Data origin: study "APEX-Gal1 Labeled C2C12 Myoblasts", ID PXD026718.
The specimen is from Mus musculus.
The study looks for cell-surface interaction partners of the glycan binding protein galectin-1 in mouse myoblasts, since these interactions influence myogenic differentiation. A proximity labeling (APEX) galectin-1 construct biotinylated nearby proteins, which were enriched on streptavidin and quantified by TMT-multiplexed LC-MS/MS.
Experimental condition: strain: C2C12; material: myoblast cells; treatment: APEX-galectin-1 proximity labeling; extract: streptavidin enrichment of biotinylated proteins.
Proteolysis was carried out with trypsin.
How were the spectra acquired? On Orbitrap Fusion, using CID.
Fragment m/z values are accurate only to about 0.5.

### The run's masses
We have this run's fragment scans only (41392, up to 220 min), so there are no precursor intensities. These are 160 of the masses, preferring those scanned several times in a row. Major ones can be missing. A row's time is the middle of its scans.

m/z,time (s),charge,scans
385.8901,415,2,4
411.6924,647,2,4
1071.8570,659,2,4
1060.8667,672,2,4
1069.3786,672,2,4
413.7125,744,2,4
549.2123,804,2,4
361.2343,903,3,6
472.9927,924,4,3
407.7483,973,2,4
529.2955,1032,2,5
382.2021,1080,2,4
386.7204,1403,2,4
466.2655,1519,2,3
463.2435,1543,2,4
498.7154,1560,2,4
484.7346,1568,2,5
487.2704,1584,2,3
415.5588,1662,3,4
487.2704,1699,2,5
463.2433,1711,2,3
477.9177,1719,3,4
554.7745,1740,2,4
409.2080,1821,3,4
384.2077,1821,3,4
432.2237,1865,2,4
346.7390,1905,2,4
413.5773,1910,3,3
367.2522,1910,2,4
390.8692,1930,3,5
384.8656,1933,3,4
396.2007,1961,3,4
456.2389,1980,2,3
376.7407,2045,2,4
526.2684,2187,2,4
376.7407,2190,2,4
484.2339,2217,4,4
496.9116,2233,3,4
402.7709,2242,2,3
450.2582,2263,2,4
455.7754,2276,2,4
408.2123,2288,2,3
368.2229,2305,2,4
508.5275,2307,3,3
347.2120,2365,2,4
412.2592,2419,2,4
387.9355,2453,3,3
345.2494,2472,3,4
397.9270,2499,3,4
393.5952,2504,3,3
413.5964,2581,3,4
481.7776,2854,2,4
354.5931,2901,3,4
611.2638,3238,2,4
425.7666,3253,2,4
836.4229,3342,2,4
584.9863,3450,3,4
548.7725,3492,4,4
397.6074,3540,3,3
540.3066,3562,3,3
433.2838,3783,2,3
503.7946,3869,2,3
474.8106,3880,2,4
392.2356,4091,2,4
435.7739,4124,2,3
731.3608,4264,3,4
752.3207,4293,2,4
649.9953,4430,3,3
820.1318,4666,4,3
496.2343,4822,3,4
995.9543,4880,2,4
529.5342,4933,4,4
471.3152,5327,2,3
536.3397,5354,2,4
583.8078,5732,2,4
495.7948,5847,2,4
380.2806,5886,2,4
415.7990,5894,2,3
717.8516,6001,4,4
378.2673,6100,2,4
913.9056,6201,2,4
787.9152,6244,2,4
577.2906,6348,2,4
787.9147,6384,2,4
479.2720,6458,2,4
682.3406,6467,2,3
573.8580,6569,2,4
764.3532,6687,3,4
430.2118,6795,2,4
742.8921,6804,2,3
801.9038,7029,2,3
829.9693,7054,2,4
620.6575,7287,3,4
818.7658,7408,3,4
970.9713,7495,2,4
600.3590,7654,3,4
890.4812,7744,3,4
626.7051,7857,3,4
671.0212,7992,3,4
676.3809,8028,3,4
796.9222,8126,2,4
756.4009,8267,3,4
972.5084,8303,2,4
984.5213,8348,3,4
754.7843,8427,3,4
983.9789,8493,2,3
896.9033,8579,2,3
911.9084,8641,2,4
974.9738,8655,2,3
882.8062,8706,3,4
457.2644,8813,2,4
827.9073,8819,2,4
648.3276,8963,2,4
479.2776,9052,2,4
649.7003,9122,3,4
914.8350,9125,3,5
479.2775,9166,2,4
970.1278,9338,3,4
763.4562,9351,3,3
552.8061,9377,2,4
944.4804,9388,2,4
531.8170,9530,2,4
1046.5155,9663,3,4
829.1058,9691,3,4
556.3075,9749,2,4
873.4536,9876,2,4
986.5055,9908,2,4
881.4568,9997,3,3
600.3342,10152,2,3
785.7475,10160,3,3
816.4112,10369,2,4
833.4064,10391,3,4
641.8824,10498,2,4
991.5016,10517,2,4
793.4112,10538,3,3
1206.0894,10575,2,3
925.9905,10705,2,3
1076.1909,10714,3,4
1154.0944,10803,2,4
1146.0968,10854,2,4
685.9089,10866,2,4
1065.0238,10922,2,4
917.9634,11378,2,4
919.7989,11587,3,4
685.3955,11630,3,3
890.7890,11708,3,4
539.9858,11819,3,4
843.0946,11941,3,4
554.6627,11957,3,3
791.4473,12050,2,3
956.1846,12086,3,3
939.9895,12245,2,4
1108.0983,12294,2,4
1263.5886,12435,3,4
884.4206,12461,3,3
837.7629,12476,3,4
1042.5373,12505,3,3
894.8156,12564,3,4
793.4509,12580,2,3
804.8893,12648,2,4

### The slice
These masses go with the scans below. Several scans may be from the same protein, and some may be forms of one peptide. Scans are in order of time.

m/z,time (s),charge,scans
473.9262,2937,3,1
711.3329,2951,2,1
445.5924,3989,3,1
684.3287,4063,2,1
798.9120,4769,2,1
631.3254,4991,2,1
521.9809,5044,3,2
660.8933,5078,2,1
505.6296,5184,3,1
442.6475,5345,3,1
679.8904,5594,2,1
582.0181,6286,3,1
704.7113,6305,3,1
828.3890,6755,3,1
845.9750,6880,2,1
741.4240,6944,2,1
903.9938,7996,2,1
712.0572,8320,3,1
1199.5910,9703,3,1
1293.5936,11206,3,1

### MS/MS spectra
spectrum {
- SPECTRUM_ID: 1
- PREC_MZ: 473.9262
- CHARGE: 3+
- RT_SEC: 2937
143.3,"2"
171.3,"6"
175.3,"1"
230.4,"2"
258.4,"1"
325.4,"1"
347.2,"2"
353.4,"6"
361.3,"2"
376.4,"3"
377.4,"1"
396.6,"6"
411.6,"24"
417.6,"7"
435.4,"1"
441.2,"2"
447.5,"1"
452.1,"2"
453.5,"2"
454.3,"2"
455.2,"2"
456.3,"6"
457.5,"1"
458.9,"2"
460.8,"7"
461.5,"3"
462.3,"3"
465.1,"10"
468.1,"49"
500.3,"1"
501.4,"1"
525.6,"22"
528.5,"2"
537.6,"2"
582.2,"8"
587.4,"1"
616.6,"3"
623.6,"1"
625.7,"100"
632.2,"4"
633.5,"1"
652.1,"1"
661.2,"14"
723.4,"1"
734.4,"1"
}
Candidate sequences:
* VASLEESK[TMT6plex]GDR: high
From: Cytoskeleton-associated protein 4 (Ckap4, Q8BMK4)
Peaks accounted for: 347.2 = y(3) +GDR; 396.6 = y(5)++ +SK[TMT6plex]; 460.8 = y(6)++ +E; 525.6 = y(7)++ +E; 582.2 = y(8)++ +L; 625.7 = y(9)++ +S; 661.2 = y(10)++ +A; 537.6 = b(8)++; 411.6 = y(9)-H2O+++ or y(9)-NH3+++; 468.1 = precursor-H2O+++

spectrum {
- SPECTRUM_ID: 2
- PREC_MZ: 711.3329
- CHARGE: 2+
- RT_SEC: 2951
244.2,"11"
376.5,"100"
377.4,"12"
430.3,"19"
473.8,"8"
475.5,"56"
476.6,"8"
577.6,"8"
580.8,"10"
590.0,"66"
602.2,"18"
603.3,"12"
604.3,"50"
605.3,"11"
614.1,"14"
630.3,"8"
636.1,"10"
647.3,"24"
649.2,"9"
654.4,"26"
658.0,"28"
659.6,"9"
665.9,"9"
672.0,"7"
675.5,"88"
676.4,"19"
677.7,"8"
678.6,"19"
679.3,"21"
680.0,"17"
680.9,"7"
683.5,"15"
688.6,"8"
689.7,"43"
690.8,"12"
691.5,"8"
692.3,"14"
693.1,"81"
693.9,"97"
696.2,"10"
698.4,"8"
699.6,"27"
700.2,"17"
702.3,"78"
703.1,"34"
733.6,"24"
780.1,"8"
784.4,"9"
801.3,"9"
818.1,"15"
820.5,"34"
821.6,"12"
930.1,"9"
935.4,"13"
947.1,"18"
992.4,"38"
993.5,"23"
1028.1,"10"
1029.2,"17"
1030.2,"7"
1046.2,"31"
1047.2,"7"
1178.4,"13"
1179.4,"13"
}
Candidate sequences:
* NEGEGDSEEVK[TMT6plex]: high
From: CAAX prenyl protease 1 homolog (Zmpste24, Q80W54)
Peaks accounted for: 376.5 = y(1) +K[TMT6plex]; 475.5 = y(2) +V; 604.3 = y(3) +E; 733.6 = y(4) +E; 820.5 = y(5) +S; 935.4 = y(6) +D; 992.4 = y(7) +G; 1178.4 = y(9) +GE; 590.0 = y(9)++; 654.4 = y(10)++ +E; 244.2 = b(2) +NE; 430.3 = b(4) +GE; 602.2 = b(6) +GD; 818.1 = b(8) +SE; 1046.2 = b(10) +EV; 672.0 = b(7)-NH3; 801.3 = b(8)-NH3; 702.3 = precursor-H2O++; 377.4 = y(1) isotope; 476.6 = y(2) isotope; 605.3 = y(3) isotope; 821.6 = y(5) isotope; 993.5 = y(7) isotope; 1047.2 = b(10) isotope

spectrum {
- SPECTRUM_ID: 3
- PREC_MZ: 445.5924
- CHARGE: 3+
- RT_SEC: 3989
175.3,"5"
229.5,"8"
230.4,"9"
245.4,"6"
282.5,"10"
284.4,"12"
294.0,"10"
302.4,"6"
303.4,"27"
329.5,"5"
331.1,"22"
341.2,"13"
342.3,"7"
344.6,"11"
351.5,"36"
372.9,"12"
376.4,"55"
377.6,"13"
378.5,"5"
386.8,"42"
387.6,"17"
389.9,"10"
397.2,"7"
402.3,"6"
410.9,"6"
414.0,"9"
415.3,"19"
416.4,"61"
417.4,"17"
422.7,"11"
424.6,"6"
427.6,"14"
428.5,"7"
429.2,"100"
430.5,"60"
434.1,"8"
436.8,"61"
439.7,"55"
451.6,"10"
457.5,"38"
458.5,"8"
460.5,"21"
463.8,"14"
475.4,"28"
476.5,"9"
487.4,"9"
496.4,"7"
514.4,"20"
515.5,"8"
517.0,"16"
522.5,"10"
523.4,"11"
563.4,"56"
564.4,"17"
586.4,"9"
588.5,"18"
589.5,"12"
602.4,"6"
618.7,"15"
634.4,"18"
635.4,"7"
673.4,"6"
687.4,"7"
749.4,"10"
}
Candidate sequences:
* VK[TMT6plex]EDAFLQR: high
From: Epidermal growth factor receptor (Egfr, Q01279)
Peaks accounted for: 175.3 = y(1) +R; 303.4 = y(2) +Q; 416.4 = y(3) +L; 563.4 = y(4) +F; 282.5 = y(4)++; 634.4 = y(5) +A; 749.4 = y(6) +D; 618.7 = y(8)++ +K[TMT6plex]E; 457.5 = b(2) +VK[TMT6plex]; 229.5 = b(2)++; 586.4 = b(3) +E; 294.0 = b(3)++; 351.5 = b(4)++ +D; 386.8 = b(5)++ +A; 460.5 = b(6)++ +F; 517.0 = b(7)++ +L; 417.4 = y(3) isotope; 458.5 = b(2) isotope; 564.4 = y(4) isotope; 635.4 = y(5) isotope

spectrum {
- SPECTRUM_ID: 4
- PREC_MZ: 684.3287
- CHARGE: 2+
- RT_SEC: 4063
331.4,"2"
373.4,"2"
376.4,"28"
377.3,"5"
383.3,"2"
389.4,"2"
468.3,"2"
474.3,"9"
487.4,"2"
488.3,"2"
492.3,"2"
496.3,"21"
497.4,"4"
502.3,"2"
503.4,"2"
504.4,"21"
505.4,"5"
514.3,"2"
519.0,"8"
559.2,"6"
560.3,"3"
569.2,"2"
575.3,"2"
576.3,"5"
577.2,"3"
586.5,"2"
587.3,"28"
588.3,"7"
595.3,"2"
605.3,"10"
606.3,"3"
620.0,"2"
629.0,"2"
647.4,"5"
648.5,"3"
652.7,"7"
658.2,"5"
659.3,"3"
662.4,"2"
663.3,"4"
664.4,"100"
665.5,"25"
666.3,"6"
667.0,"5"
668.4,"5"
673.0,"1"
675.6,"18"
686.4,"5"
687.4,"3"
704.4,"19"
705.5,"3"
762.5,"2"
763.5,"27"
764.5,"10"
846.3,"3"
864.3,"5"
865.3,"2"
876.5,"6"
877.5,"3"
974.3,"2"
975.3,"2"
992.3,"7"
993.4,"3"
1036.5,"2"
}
Candidate sequences:
* ESDC[Carbamidomethyl]LVC[Carbamidomethyl]QK[TMT6plex]: high
From: Epidermal growth factor receptor (Egfr, Q01279)
Peaks accounted for: 376.4 = y(1) +K[TMT6plex]; 504.4 = y(2) +Q; 664.4 = y(3) +C[Carbamidomethyl]; 763.5 = y(4) +V; 576.3 = y(7)++ +DC[Carbamidomethyl]L; 492.3 = b(4); 605.3 = b(5) +L; 704.4 = b(6) +V; 864.3 = b(7) +C[Carbamidomethyl]; 992.3 = b(8) +Q; 647.4 = y(3)-NH3; 474.3 = b(4)-H2O; 587.3 = b(5)-H2O; 686.4 = b(6)-H2O; 846.3 = b(7)-H2O; 675.6 = precursor-H2O++; 377.3 = y(1) isotope; 505.4 = y(2) isotope; 588.3 = b(5)-H2O isotope; 606.3 = b(5) isotope; 648.5 = y(3)-NH3 isotope; 665.5 = y(3) isotope; 687.4 = b(6)-H2O isotope; 705.5 = b(6) isotope; 764.5 = y(4) isotope; 865.3 = b(7) isotope; 993.4 = b(8) isotope

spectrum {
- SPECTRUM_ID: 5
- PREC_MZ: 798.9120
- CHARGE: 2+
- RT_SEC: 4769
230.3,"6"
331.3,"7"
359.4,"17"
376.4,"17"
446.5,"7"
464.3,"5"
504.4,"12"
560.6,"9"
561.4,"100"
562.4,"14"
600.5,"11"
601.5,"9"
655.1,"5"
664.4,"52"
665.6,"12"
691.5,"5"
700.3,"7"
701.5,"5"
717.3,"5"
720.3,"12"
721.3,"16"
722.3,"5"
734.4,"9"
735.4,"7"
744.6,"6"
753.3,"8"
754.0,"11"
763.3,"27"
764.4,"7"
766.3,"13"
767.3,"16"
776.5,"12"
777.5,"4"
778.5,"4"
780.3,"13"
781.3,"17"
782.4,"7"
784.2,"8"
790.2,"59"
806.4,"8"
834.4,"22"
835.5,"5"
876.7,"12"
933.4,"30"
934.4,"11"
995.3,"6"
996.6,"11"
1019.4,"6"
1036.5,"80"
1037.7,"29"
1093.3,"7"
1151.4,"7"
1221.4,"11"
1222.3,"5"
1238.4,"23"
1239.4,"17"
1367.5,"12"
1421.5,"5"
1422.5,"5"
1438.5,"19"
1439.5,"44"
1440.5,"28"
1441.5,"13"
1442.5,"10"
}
Relative to scan 4, the neutral mass is about 229.17 Da heavier. The peaks in common include scan 4's y(1), y(2), y(3) and y(4). Moved by the same mass: scan 4's b(4) to 721.3, b(5) to 834.4, b(6) to 933.4, b(7) to 1093.3, b(8) to 1221.4.
Candidate sequences:
* [TMT6plex]-ESDC[Carbamidomethyl]LVC[Carbamidomethyl]QK[TMT6plex]: high
From: Epidermal growth factor receptor (Egfr, Q01279)
Peaks accounted for: 376.4 = y(1) +K[TMT6plex]; 504.4 = y(2) +Q; 664.4 = y(3) +C[Carbamidomethyl]; 763.3 = y(4) +V; 876.7 = y(5) +L; 1036.5 = y(6) +C[Carbamidomethyl]; 1151.4 = y(7) +D; 1238.4 = y(8) +S; 561.4 = b(3) +[TMT6plex]-ESD; 721.3 = b(4) +C[Carbamidomethyl]; 834.4 = b(5) +L; 933.4 = b(6) +V; 1093.3 = b(7) +C[Carbamidomethyl]; 1221.4 = b(8) +Q; 1019.4 = y(6)-NH3; 331.3 = a(1); 806.4 = a(5); 359.4 = b(1) or y(1)-NH3; 790.2 = precursor-H2O++; 562.4 = b(3) isotope; 665.6 = y(3) isotope; 722.3 = b(4) isotope; 764.4 = y(4) isotope; 835.5 = b(5) isotope; 934.4 = b(6) isotope; 1037.7 = y(6) isotope; 1222.3 = b(8) isotope; 1239.4 = y(8) isotope

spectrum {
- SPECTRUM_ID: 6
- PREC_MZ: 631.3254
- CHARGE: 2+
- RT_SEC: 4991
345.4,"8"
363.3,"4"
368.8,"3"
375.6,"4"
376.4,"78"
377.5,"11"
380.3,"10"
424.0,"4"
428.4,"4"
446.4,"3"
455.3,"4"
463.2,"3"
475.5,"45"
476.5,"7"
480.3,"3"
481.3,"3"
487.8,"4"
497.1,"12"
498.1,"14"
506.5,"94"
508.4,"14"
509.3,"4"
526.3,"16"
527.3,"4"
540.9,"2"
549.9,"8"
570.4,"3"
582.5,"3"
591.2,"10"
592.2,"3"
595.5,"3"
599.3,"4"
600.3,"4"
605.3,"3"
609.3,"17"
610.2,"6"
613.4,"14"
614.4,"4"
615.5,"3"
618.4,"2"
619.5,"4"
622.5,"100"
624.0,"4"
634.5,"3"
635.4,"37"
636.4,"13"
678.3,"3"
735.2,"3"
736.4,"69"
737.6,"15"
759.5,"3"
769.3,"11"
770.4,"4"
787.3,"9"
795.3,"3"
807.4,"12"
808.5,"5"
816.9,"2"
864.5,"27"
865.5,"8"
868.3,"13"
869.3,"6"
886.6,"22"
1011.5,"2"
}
Candidate sequences:
* YSFGATC[Carbamidomethyl]VK[TMT6plex]: high
From: Epidermal growth factor receptor (Egfr, Q01279)
Peaks accounted for: 376.4 = y(1) +K[TMT6plex]; 475.5 = y(2) +V; 635.4 = y(3) +C[Carbamidomethyl]; 736.4 = y(4) +T; 807.4 = y(5) +A; 864.5 = y(6) +G; 1011.5 = y(7) +F; 506.5 = y(7)++; 549.9 = y(8)++ +S; 455.3 = b(4); 526.3 = b(5) +A; 787.3 = b(7) +TC[Carbamidomethyl]; 886.6 = b(8) +V; 618.4 = y(3)-NH3; 380.3 = b(3)-H2O; 508.4 = b(5)-H2O; 609.3 = b(6)-H2O; 769.3 = b(7)-H2O; 868.3 = b(8)-H2O; 622.5 = precursor-H2O++; 377.5 = y(1) isotope; 476.5 = y(2) isotope; 509.3 = b(5)-H2O isotope; 527.3 = b(5) isotope; 610.2 = b(6)-H2O isotope; 636.4 = y(3) isotope; 737.6 = y(4) isotope; 770.4 = b(7)-H2O isotope; 808.5 = y(5) isotope; 865.5 = y(6) isotope; 869.3 = b(8)-H2O isotope

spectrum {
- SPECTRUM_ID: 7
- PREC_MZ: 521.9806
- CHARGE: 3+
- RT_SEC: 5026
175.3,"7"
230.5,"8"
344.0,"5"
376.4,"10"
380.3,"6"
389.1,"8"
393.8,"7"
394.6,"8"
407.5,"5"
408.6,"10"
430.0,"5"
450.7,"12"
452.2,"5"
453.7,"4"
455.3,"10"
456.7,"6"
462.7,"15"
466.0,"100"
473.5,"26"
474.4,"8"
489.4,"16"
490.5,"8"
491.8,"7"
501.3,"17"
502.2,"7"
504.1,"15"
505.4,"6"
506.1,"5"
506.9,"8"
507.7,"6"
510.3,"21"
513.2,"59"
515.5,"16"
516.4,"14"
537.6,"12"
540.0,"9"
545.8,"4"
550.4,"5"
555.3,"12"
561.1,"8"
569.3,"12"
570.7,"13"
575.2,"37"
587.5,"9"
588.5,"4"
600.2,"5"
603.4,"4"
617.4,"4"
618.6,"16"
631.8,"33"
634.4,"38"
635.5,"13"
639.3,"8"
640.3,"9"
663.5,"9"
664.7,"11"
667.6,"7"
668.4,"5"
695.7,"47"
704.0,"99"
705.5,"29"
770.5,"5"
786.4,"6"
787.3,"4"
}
Compared with scan 3, the neutral mass is about 229.16 Da heavier. The peaks in common include that scan's y(1), y(5) and y(8)++. Moved by the same mass, divided by the ion's charge: that scan's b(4)++ to 466.0, b(5)++ to 501.3, b(6)++ to 575.2, b(7)++ to 631.8.
Candidate sequences:
* [TMT6plex]-VK[TMT6plex]EDAFLQR: fairly high
From: Epidermal growth factor receptor (Egfr, Q01279)
Peaks accounted for: 175.3 = y(1) +R; 634.4 = y(5); 618.6 = y(8)++ +K[TMT6plex]ED; 466.0 = b(4)++; 501.3 = b(5)++ +A; 575.2 = b(6)++ +F; 631.8 = b(7)++ +L; 695.7 = b(8)++ +Q; 635.5 = y(5) isotope

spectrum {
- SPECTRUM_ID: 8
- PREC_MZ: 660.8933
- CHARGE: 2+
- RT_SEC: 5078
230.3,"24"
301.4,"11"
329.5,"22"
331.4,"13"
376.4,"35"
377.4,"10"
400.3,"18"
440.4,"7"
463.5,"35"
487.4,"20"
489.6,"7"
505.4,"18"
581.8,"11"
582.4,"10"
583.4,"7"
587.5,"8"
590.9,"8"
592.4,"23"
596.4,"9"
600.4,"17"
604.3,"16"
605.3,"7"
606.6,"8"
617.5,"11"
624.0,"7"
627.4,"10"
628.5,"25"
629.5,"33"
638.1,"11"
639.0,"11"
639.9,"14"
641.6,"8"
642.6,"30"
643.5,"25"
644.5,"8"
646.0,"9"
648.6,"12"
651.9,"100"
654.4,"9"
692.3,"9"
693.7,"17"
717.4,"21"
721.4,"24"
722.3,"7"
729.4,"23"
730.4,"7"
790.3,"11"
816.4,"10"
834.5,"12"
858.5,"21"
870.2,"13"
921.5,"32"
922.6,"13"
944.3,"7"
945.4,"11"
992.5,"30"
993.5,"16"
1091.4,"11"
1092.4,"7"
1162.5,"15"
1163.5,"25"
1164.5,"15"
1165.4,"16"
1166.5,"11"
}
Candidate sequences:
* [TMT6plex]-VASLEESK[TMT6plex]: high
From: Cytoskeleton-associated protein 4 (Ckap4, Q8BMK4)
Peaks accounted for: 376.4 = y(1) +K[TMT6plex]; 463.5 = y(2) +S; 592.4 = y(3) +E; 721.4 = y(4) +E; 834.5 = y(5) +L; 921.5 = y(6) +S; 992.5 = y(7) +A; 329.5 = b(1) +[TMT6plex]-V; 400.3 = b(2) +A; 487.4 = b(3) +S; 600.4 = b(4) +L; 729.4 = b(5) +E; 858.5 = b(6) +E; 945.4 = b(7) +S; 582.4 = b(4)-H2O; 301.4 = a(1); 651.9 = precursor-H2O++; 377.4 = y(1) isotope; 722.3 = y(4) isotope; 730.4 = b(5) isotope; 922.6 = y(6) isotope; 993.5 = y(7) isotope

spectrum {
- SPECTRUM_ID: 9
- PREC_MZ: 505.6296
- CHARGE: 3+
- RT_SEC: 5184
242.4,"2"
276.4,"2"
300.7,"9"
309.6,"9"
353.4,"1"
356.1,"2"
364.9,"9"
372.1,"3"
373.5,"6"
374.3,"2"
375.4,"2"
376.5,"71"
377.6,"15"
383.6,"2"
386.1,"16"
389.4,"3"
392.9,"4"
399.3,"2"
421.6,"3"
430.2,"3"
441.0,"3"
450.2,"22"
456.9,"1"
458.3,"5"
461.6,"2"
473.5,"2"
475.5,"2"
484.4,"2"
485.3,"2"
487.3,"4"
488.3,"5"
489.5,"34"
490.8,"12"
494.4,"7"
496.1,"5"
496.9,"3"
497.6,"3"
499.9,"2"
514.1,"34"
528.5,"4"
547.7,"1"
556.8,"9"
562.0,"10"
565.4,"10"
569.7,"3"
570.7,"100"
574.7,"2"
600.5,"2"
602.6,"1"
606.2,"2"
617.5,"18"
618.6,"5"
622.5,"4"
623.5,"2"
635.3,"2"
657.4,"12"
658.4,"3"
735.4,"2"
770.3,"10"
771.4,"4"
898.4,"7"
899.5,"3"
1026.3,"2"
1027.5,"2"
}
Candidate sequences:
* RLEEELQQLK[TMT6plex]: high
From: Cytoskeleton-associated protein 4 (Ckap4, Q8BMK4)
Peaks accounted for: 376.5 = y(1) +K[TMT6plex]; 489.5 = y(2) +L; 617.5 = y(3) +Q; 309.6 = y(3)++; 373.5 = y(4)++ +Q; 494.4 = y(6)++ +EL; 528.5 = b(4); 657.4 = b(5) +E; 770.3 = b(6) +L; 386.1 = b(6)++; 898.4 = b(7) +Q; 450.2 = b(7)++; 514.1 = b(8)++ +Q; 570.7 = b(9)++ +L; 377.6 = y(1) isotope; 618.6 = y(3) isotope; 658.4 = b(5) isotope; 771.4 = b(6) isotope; 899.5 = b(7) isotope

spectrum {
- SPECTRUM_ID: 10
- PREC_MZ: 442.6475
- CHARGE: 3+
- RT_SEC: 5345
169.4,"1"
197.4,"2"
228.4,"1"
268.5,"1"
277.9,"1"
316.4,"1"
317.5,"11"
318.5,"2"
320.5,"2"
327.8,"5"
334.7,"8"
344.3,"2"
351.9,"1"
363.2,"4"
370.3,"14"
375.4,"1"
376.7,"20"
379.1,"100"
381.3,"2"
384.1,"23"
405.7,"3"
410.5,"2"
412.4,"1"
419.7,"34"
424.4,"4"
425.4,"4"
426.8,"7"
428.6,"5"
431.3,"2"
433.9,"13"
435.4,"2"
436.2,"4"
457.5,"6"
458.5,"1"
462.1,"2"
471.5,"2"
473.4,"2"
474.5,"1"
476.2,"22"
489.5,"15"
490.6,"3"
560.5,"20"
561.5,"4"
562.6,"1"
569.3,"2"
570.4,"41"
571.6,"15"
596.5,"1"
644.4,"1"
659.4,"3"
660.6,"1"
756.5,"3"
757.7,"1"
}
Candidate sequences:
* VK[TMT6plex]IPVAIK[TMT6plex]: high
From: Epidermal growth factor receptor (Egfr, Q01279) (or a close relative)
Peaks accounted for: 489.5 = y(2) +IK[TMT6plex]; 560.5 = y(3) +A; 659.4 = y(4) +V; 756.5 = y(5) +P; 379.1 = y(5)++; 457.5 = b(2) +VK[TMT6plex]; 570.4 = b(3) +I; 334.7 = b(4)++ +P; 384.1 = b(5)++ +V; 419.7 = b(6)++ +A; 476.2 = b(7)++ +I; 458.5 = b(2) isotope; 490.6 = y(2) isotope; 561.5 = y(3) isotope; 571.6 = b(3) isotope; 660.6 = y(4) isotope; 757.7 = y(5) isotope

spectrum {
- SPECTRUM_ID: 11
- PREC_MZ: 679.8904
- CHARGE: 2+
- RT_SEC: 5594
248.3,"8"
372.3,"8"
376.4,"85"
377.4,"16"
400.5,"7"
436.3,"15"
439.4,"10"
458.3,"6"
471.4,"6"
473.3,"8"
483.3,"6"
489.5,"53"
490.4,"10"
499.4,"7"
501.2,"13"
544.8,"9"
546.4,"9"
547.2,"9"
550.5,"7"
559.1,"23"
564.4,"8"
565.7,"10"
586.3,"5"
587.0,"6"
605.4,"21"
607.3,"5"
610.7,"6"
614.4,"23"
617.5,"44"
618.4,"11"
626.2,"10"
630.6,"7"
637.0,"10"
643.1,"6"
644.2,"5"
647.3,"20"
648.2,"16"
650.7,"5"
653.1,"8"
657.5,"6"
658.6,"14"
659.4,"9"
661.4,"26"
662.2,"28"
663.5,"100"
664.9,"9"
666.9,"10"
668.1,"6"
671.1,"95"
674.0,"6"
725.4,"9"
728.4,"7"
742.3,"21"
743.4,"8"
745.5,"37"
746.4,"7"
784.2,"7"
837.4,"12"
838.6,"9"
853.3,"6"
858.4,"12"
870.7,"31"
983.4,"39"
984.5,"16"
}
Compared with scan 9, this peptide measures about 156.10 Da lighter. Recurring here: that scan's y(1), y(2) and y(3). Moved by the same mass: scan 9's b(4) to 372.3 (b(3) here), b(5) to 501.2 (b(4) here), b(6) to 614.4 (b(5) here), b(7) to 742.3 (b(6) here).
Candidate sequences:
* LEEELQQLK[TMT6plex]: high
From: Cytoskeleton-associated protein 4 (Ckap4, Q8BMK4)
Peaks accounted for: 376.4 = y(1) +K[TMT6plex]; 489.5 = y(2) +L; 617.5 = y(3) +Q; 745.5 = y(4) +Q; 858.4 = y(5) +L; 559.1 = y(7)++ +EE; 372.3 = b(3) +LEE; 501.2 = b(4) +E; 614.4 = b(5) +L; 742.3 = b(6) +Q; 870.7 = b(7) +Q; 983.4 = b(8) +L; 471.4 = y(2)-H2O; 728.4 = y(4)-NH3; 483.3 = b(4)-H2O; 725.4 = b(6)-NH3; 853.3 = b(7)-NH3; 473.3 = a(4); 586.3 = a(5); 671.1 = precursor-H2O++; 377.4 = y(1) isotope; 490.4 = y(2) isotope; 618.4 = y(3) isotope; 743.4 = b(6) isotope; 746.4 = y(4) isotope; 984.5 = b(8) isotope

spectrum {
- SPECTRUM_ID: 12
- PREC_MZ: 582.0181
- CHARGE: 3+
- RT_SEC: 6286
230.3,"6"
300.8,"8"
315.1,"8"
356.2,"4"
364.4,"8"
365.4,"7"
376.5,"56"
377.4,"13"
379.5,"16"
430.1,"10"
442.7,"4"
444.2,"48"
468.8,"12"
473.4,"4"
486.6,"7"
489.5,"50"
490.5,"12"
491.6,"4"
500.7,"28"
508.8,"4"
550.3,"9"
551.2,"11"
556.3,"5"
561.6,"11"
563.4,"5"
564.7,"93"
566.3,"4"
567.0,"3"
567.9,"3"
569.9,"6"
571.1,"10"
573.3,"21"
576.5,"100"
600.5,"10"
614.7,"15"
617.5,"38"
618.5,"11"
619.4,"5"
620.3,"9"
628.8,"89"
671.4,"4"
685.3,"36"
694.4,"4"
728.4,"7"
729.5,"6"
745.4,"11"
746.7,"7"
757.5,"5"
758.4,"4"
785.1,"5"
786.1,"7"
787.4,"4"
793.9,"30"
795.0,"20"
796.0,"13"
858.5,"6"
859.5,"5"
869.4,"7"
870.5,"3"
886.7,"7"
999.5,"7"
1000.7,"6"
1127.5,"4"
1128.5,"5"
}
Against scan 9, the neutral mass is about 229.17 Da heavier. Shared peaks include scan 9's y(1), y(2) and y(3). Moved by the same mass, divided by the ion's charge: scan 9's b(4) to 757.5, b(5) to 886.7, b(6)++ to 500.7, b(7)++ to 564.7, b(8)++ to 628.8.
Candidate sequences:
* [TMT6plex]-RLEEELQQLK[TMT6plex]: high
From: Cytoskeleton-associated protein 4 (Ckap4, Q8BMK4)
Peaks accounted for: 376.5 = y(1) +K[TMT6plex]; 489.5 = y(2) +L; 617.5 = y(3) +Q; 745.4 = y(4) +Q; 430.1 = y(5)++ +L; 315.1 = b(3)++ +[TMT6plex]-RLE; 757.5 = b(4) +E; 379.5 = b(4)++; 886.7 = b(5) +E; 444.2 = b(5)++; 500.7 = b(6)++ +L; 564.7 = b(7)++ +Q; 628.8 = b(8)++ +Q; 685.3 = b(9)++ +L; 600.5 = a(3) or y(3)-NH3; 377.4 = y(1) isotope; 490.5 = y(2) isotope; 618.5 = y(3) isotope

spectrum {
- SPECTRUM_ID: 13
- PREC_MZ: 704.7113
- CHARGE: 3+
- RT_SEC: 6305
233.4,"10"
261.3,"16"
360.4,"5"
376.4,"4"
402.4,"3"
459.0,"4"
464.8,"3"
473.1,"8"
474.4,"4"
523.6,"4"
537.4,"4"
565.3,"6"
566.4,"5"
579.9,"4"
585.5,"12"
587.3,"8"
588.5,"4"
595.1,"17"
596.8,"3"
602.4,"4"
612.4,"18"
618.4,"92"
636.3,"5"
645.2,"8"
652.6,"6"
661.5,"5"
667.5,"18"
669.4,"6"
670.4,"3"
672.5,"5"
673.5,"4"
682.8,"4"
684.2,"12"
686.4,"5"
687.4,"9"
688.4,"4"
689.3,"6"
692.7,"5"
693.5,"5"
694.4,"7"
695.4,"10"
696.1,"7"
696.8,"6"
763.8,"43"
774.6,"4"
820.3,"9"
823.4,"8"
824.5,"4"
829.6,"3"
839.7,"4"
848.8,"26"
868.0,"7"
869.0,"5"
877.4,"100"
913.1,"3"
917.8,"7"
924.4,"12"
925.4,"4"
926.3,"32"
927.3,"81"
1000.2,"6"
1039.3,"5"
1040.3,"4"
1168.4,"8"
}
Candidate sequences:
* IFVGGIK[TMT6plex]EDTEEYNLR: high
From: Heterogeneous nuclear ribonucleoprotein A3 (Hnrnpa3, Q8BG05)
Peaks accounted for: 402.4 = y(3) +NLR; 565.3 = y(4) +Y; 694.4 = y(5) +E; 823.4 = y(6) +E; 924.4 = y(7) +T; 1168.4 = y(9) +ED; 763.8 = y(10)++ +K[TMT6plex]; 820.3 = y(11)++ +I; 848.8 = y(12)++ +G; 877.4 = y(13)++ +G; 926.3 = y(14)++ +V; 618.4 = y(14)+++; 1000.2 = y(15)++ +F; 261.3 = b(2) +IF; 360.4 = b(3) +V; 474.4 = b(5) +GG; 587.3 = b(6) +I; 473.1 = b(7)++ +K[TMT6plex]; 537.4 = b(8)++ +E; 595.1 = b(9)++ +D; 645.2 = b(10)++ +T; 774.6 = b(12)++ +EE; 913.1 = b(14)++ +YN; 233.4 = a(2); 824.5 = y(6) isotope; 925.4 = y(7) isotope

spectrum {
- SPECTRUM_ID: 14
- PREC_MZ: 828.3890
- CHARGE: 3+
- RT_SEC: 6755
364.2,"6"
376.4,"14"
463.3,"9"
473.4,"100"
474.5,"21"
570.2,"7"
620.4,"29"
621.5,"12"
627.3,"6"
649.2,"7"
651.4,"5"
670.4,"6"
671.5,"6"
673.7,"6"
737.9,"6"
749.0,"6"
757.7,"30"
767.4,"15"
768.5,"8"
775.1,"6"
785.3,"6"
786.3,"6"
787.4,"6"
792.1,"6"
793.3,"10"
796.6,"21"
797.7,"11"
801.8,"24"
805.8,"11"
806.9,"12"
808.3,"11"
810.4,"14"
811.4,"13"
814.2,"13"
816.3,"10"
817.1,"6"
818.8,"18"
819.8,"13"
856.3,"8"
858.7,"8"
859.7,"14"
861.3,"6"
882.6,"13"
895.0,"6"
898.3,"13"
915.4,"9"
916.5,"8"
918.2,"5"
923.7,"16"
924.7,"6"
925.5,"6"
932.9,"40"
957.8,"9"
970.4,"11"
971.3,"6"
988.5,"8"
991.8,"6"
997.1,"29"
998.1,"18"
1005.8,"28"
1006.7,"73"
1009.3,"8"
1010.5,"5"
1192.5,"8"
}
Candidate sequences:
* GSHQMSLDNPDYQQDFFPK[TMT6plex]: high
From: Epidermal growth factor receptor (Egfr, Q01279)
Peaks accounted for: 376.4 = y(1) +K[TMT6plex]; 473.4 = y(2) +P; 620.4 = y(3) +F; 767.4 = y(4) +F; 882.6 = y(5) +D; 1010.5 = y(6) +Q; 651.4 = y(8)++ +YQ; 757.7 = y(10)++ +PD; 856.3 = b(8); 970.4 = b(9) +N; 801.8 = b(14)++; 932.9 = b(16)++ +DF; 997.1 = b(17)-H2O++; 474.5 = y(2) isotope; 621.5 = y(3) isotope; 768.5 = y(4) isotope; 971.3 = b(9) isotope

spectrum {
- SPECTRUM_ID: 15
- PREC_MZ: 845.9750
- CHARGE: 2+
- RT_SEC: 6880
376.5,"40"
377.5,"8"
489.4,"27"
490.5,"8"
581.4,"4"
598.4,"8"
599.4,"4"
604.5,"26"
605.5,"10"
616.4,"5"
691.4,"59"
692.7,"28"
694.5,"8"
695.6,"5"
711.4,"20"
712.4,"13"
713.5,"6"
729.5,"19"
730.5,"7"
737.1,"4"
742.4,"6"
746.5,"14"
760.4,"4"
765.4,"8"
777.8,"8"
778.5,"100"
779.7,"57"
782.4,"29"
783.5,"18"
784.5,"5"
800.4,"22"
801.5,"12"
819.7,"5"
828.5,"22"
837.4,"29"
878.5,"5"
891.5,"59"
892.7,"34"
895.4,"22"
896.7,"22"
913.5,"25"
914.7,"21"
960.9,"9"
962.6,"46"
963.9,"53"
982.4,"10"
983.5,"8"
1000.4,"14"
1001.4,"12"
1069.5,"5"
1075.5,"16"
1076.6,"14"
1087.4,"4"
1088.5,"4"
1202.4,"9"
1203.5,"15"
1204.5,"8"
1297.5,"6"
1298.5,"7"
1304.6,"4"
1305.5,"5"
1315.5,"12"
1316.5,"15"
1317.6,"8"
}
Candidate sequences:
* SLGETQLALSSDLK[TMT6plex]: high
From: Cytoskeleton-associated protein 4 (Ckap4, Q8BMK4)
Peaks accounted for: 376.5 = y(1) +K[TMT6plex]; 489.4 = y(2) +L; 604.5 = y(3) +D; 691.4 = y(4) +S; 778.5 = y(5) +S; 891.5 = y(6) +L; 962.6 = y(7) +A; 1075.5 = y(8) +L; 1203.5 = y(9) +Q; 1304.6 = y(10) +T; 616.4 = b(6); 729.5 = b(7) +L; 800.4 = b(8) +A; 913.5 = b(9) +L; 1000.4 = b(10) +S; 1087.4 = b(11) +S; 1202.4 = b(12) +D; 1315.5 = b(13) +L; 760.4 = y(5)-H2O; 598.4 = b(6)-H2O; 711.4 = b(7)-H2O; 782.4 = b(8)-H2O; 895.4 = b(9)-H2O; 982.4 = b(10)-H2O; 1069.5 = b(11)-H2O; 1298.5 = b(13)-NH3; 377.5 = y(1) isotope; 490.5 = y(2) isotope; 605.5 = y(3) isotope; 730.5 = b(7) isotope; 779.7 = y(5) isotope; 783.5 = b(8)-H2O isotope; 801.5 = b(8) isotope; 1076.6 = y(8) isotope; 1204.5 = y(9) isotope

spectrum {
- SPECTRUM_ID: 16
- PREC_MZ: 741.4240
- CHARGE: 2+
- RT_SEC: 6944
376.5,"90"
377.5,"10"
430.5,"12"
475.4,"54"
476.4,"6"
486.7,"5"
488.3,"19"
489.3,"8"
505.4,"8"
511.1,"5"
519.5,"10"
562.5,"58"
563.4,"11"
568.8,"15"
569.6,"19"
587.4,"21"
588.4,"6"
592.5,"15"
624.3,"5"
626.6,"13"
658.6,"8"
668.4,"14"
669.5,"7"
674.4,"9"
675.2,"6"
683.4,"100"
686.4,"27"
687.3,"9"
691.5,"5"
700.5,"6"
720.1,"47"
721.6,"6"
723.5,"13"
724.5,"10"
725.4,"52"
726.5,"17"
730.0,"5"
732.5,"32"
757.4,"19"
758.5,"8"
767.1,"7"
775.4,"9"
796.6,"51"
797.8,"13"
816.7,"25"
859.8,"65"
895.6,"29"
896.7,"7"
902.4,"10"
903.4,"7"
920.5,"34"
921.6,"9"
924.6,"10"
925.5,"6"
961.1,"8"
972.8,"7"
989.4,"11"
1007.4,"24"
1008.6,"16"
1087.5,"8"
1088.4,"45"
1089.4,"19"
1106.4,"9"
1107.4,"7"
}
Candidate sequences:
* TAVDSLVAYSVK[TMT6plex]: high
From: Cytoskeleton-associated protein 4 (Ckap4, Q8BMK4)
Peaks accounted for: 376.5 = y(1) +K[TMT6plex]; 475.4 = y(2) +V; 562.5 = y(3) +S; 725.4 = y(4) +Y; 796.6 = y(5) +A; 895.6 = y(6) +V; 1008.6 = y(7) +L; 587.4 = b(6); 686.4 = b(7) +V; 757.4 = b(8) +A; 920.5 = b(9) +Y; 1007.4 = b(10) +S; 668.4 = b(7)-H2O; 732.5 = precursor-H2O++; 377.5 = y(1) isotope; 476.4 = y(2) isotope; 563.4 = y(3) isotope; 588.4 = b(6) isotope; 669.5 = b(7)-H2O isotope; 687.3 = b(7) isotope; 726.5 = y(4) isotope; 758.5 = b(8) isotope; 797.8 = y(5) isotope; 896.7 = y(6) isotope; 921.6 = b(9) isotope

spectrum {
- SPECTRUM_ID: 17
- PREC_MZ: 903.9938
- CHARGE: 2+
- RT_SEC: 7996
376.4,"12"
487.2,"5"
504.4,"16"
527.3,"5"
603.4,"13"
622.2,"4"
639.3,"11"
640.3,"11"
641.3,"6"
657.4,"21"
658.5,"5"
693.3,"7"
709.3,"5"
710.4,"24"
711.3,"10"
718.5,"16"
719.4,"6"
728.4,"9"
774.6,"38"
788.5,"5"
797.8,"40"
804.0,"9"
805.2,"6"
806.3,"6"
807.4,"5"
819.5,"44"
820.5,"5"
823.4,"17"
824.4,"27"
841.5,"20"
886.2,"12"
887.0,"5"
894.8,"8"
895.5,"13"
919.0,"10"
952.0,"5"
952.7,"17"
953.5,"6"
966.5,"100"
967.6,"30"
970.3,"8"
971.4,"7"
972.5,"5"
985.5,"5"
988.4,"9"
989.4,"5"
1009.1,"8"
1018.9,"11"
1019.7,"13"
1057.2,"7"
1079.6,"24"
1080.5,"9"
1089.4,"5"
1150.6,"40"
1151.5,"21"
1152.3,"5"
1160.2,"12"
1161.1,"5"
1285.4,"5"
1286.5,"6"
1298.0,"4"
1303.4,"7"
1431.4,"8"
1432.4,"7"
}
Candidate sequences:
* SINDNIAIFTDVQK[TMT6plex]: high
From: Cytoskeleton-associated protein 4 (Ckap4, Q8BMK4)
Peaks accounted for: 376.4 = y(1) +K[TMT6plex]; 504.4 = y(2) +Q; 603.4 = y(3) +V; 718.5 = y(4) +D; 819.5 = y(5) +T; 966.5 = y(6) +F; 1079.6 = y(7) +I; 1150.6 = y(8) +A; 804.0 = y(12)++; 657.4 = b(6); 728.4 = b(7) +A; 841.5 = b(8) +I; 988.4 = b(9) +F; 527.3 = b(5)-NH3; 639.3 = b(6)-H2O; 640.3 = b(6)-NH3; 710.4 = b(7)-H2O; 823.4 = b(8)-H2O; 824.4 = b(8)-NH3; 641.3 = b(6)-NH3 isotope; 658.5 = b(6) isotope; 711.3 = b(7)-H2O isotope; 719.4 = y(4) isotope; 820.5 = y(5) isotope; 967.6 = y(6) isotope; 989.4 = b(9) isotope; 1080.5 = y(7) isotope; 1151.5 = y(8) isotope

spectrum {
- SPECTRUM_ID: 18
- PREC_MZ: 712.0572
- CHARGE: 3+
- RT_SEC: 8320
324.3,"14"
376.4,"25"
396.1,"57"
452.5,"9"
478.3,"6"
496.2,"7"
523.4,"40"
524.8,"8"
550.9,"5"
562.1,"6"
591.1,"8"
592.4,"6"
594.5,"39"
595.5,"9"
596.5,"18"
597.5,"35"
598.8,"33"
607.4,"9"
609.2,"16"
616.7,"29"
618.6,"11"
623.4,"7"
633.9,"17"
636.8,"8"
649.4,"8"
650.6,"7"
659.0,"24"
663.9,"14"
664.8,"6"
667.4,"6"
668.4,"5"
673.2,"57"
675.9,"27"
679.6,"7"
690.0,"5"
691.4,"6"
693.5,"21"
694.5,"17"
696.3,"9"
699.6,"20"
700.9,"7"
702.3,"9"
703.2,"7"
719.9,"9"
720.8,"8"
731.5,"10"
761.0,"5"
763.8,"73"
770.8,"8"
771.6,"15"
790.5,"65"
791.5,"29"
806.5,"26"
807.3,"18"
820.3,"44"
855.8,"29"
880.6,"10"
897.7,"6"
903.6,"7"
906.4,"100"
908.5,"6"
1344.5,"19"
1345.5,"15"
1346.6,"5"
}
Candidate sequences:
* YC[Carbamidomethyl]TAISGDLHILPVAFK[TMT6plex]: high
From: Epidermal growth factor receptor (Egfr, Q01279)
Peaks accounted for: 376.4 = y(1) +K[TMT6plex]; 523.4 = y(2) +F; 594.5 = y(3) +A; 693.5 = y(4) +V; 790.5 = y(5) +P; 396.1 = y(5)++; 903.6 = y(6) +L; 452.5 = y(6)++; 633.9 = y(9)++ +LHI; 691.4 = y(10)++ +D; 719.9 = y(11)++ +G; 763.8 = y(12)++ +S; 820.3 = y(13)++ +I; 855.8 = y(14)++ +A; 906.4 = y(15)++ +T; 324.3 = b(2) +YC[Carbamidomethyl]; 496.2 = b(4) +TA; 609.2 = b(5) +I; 696.3 = b(6) +S; 616.7 = b(11)++; 1344.5 = b(12) +L; 673.2 = b(12)++; 770.8 = b(14)++ +PV; 806.5 = b(15)++ +A; 478.3 = b(4)-H2O; 550.9 = b(10)-H2O++; 607.4 = b(11)-H2O++; 663.9 = b(12)-H2O++; 595.5 = y(3) isotope; 791.5 = y(5) isotope; 1345.5 = b(12) isotope

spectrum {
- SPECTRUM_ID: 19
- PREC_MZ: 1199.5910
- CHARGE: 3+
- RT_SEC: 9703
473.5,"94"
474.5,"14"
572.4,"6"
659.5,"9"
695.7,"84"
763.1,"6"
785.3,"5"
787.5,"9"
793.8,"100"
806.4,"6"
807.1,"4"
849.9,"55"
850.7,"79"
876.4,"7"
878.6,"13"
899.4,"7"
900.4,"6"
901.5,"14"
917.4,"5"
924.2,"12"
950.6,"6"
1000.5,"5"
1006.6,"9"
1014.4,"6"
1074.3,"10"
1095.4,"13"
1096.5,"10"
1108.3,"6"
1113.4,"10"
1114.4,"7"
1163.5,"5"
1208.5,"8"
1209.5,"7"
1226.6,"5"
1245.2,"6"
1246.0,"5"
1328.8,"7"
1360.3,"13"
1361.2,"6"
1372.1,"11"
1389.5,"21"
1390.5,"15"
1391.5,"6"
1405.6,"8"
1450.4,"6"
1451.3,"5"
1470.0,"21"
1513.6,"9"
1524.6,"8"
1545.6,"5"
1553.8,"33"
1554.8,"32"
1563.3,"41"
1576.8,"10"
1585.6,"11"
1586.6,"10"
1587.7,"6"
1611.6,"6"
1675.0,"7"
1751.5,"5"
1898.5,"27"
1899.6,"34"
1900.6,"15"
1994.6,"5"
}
Candidate sequences:
* YSSDPTGAVTEDNIDDAFLPVPEYVNQSVPK[TMT6plex]: high
From: Epidermal growth factor receptor (Egfr, Q01279)
Peaks accounted for: 473.5 = y(2) +PK[TMT6plex]; 572.4 = y(3) +V; 659.5 = y(4) +S; 787.5 = y(5) +Q; 901.5 = y(6) +N; 1000.5 = y(7) +V; 1163.5 = y(8) +Y; 1389.5 = y(10) +PE; 695.7 = y(10)++; 1585.6 = y(12) +PV; 793.8 = y(12)++; 849.9 = y(13)++ +L; 1074.3 = y(17)++; 1245.2 = y(20)++ +DNI; 1360.3 = y(22)++ +TE; 1524.6 = y(26)++; 1108.3 = b(11); 1450.4 = b(14) +DNI; 1751.5 = b(17) +DDA; 876.4 = b(17)++; 1898.5 = b(18) +F; 1006.6 = b(19)++ +L; 1405.6 = b(26)++; 1470.0 = b(27)++ +Q; 1513.6 = b(28)++ +S; 1095.4 = b(21)-H2O++; 1208.5 = b(23)-H2O++; 1553.8 = b(29)-H2O++; 474.5 = y(2) isotope; 1390.5 = y(10) isotope; 1451.3 = b(14) isotope; 1586.6 = y(12) isotope; 1899.6 = b(18) isotope

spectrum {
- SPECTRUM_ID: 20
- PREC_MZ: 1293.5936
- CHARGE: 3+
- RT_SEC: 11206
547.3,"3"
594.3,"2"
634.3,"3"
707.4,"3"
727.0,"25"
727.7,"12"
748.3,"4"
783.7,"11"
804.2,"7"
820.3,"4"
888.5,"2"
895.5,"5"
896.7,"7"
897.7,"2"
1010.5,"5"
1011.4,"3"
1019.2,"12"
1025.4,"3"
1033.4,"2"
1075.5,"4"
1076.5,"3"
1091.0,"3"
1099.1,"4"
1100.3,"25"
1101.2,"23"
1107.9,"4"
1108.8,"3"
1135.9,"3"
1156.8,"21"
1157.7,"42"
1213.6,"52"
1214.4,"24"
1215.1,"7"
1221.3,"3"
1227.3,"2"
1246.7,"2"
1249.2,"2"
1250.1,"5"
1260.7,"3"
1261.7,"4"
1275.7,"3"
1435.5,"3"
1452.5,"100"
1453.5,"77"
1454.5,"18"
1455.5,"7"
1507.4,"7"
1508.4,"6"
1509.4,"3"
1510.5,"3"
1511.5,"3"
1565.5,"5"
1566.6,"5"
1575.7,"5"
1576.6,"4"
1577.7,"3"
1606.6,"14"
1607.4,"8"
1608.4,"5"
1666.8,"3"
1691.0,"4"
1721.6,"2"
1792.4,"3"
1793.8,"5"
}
Candidate sequences:
* [TMT6plex]-ALMDEEDMEDVVDADEYLIPQQGFFNSPSTSR at M+1: fairly high
From: Epidermal growth factor receptor (Egfr, Q01279)
Peaks accounted for: 547.3 = y(5); 634.3 = y(6) +S; 748.3 = y(7) +N; 895.5 = y(8) +F; 1227.3 = y(11) +QGF; 1452.5 = y(13) +PQ; 727.0 = y(13)++; 783.7 = y(14)++ +I; 1033.4 = b(7); 1507.4 = b(11); 1606.6 = b(12) +V; 1721.6 = b(13) +D; 1019.2 = b(16)++ +ADE; 1100.3 = b(17)++ +Y; 1156.8 = b(18)++ +L; 1213.6 = b(19)++ +I; 1025.4 = y(9)-NH3; 1435.5 = y(13)-NH3; 1453.5 = y(13) isotope; 1508.4 = b(11) isotope; 1607.4 = b(12) isotope

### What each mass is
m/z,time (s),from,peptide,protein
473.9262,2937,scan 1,VASLEESK[TMT6plex]GDR,Ckap4
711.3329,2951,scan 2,NEGEGDSEEVK[TMT6plex],Zmpste24
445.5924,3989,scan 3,VK[TMT6plex]EDAFLQR,Egfr
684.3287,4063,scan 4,ESDC[Carbamidomethyl]LVC[Carbamidomethyl]QK[TMT6plex],Egfr
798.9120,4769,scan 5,[TMT6plex]-ESDC[Carbamidomethyl]LVC[Carbamidomethyl]QK[TMT6plex],Egfr
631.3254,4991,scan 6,YSFGATC[Carbamidomethyl]VK[TMT6plex],Egfr
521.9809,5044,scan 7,[TMT6plex]-VK[TMT6plex]EDAFLQR,Egfr
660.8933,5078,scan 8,[TMT6plex]-VASLEESK[TMT6plex],Ckap4
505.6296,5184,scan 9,RLEEELQQLK[TMT6plex],Ckap4
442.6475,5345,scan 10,VK[TMT6plex]IPVAIK[TMT6plex],Egfr (or a close relative)
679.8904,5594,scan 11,LEEELQQLK[TMT6plex],Ckap4
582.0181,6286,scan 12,[TMT6plex]-RLEEELQQLK[TMT6plex],Ckap4
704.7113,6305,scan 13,IFVGGIK[TMT6plex]EDTEEYNLR,Hnrnpa3
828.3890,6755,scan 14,GSHQMSLDNPDYQQDFFPK[TMT6plex],Egfr
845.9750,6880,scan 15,SLGETQLALSSDLK[TMT6plex],Ckap4
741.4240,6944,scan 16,TAVDSLVAYSVK[TMT6plex],Ckap4
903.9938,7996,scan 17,SINDNIAIFTDVQK[TMT6plex],Ckap4
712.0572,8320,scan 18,YC[Carbamidomethyl]TAISGDLHILPVAFK[TMT6plex],Egfr
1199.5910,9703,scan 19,YSSDPTGAVTEDNIDDAFLPVPEYVNQSVPK[TMT6plex],Egfr
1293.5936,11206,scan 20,[TMT6plex]-ALMDEEDMEDVVDADEYLIPQQGFFNSPSTSR at M+1,Egfr

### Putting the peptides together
- Scans 1, 8, 9, 11, 12, 15, 16 and 17: 7 peptides of Cytoskeleton-associated protein 4 (Ckap4, Q8BMK4). These scans cover residues 226-239, 252-262, 352-361, 450-463 and 528-539 of its 575 residues.
- Scans 3, 4, 5, 6, 7, 10, 14, 18, 19 and 20: 8 peptides of Epidermal growth factor receptor (Egfr, Q01279). These scans cover residues 245-253, 285-293, 361-377, 740-747, 1002-1033, 1060-1099 and 1161-1179 of its 1210 residues. 1 of the peptides could also come from a close relative.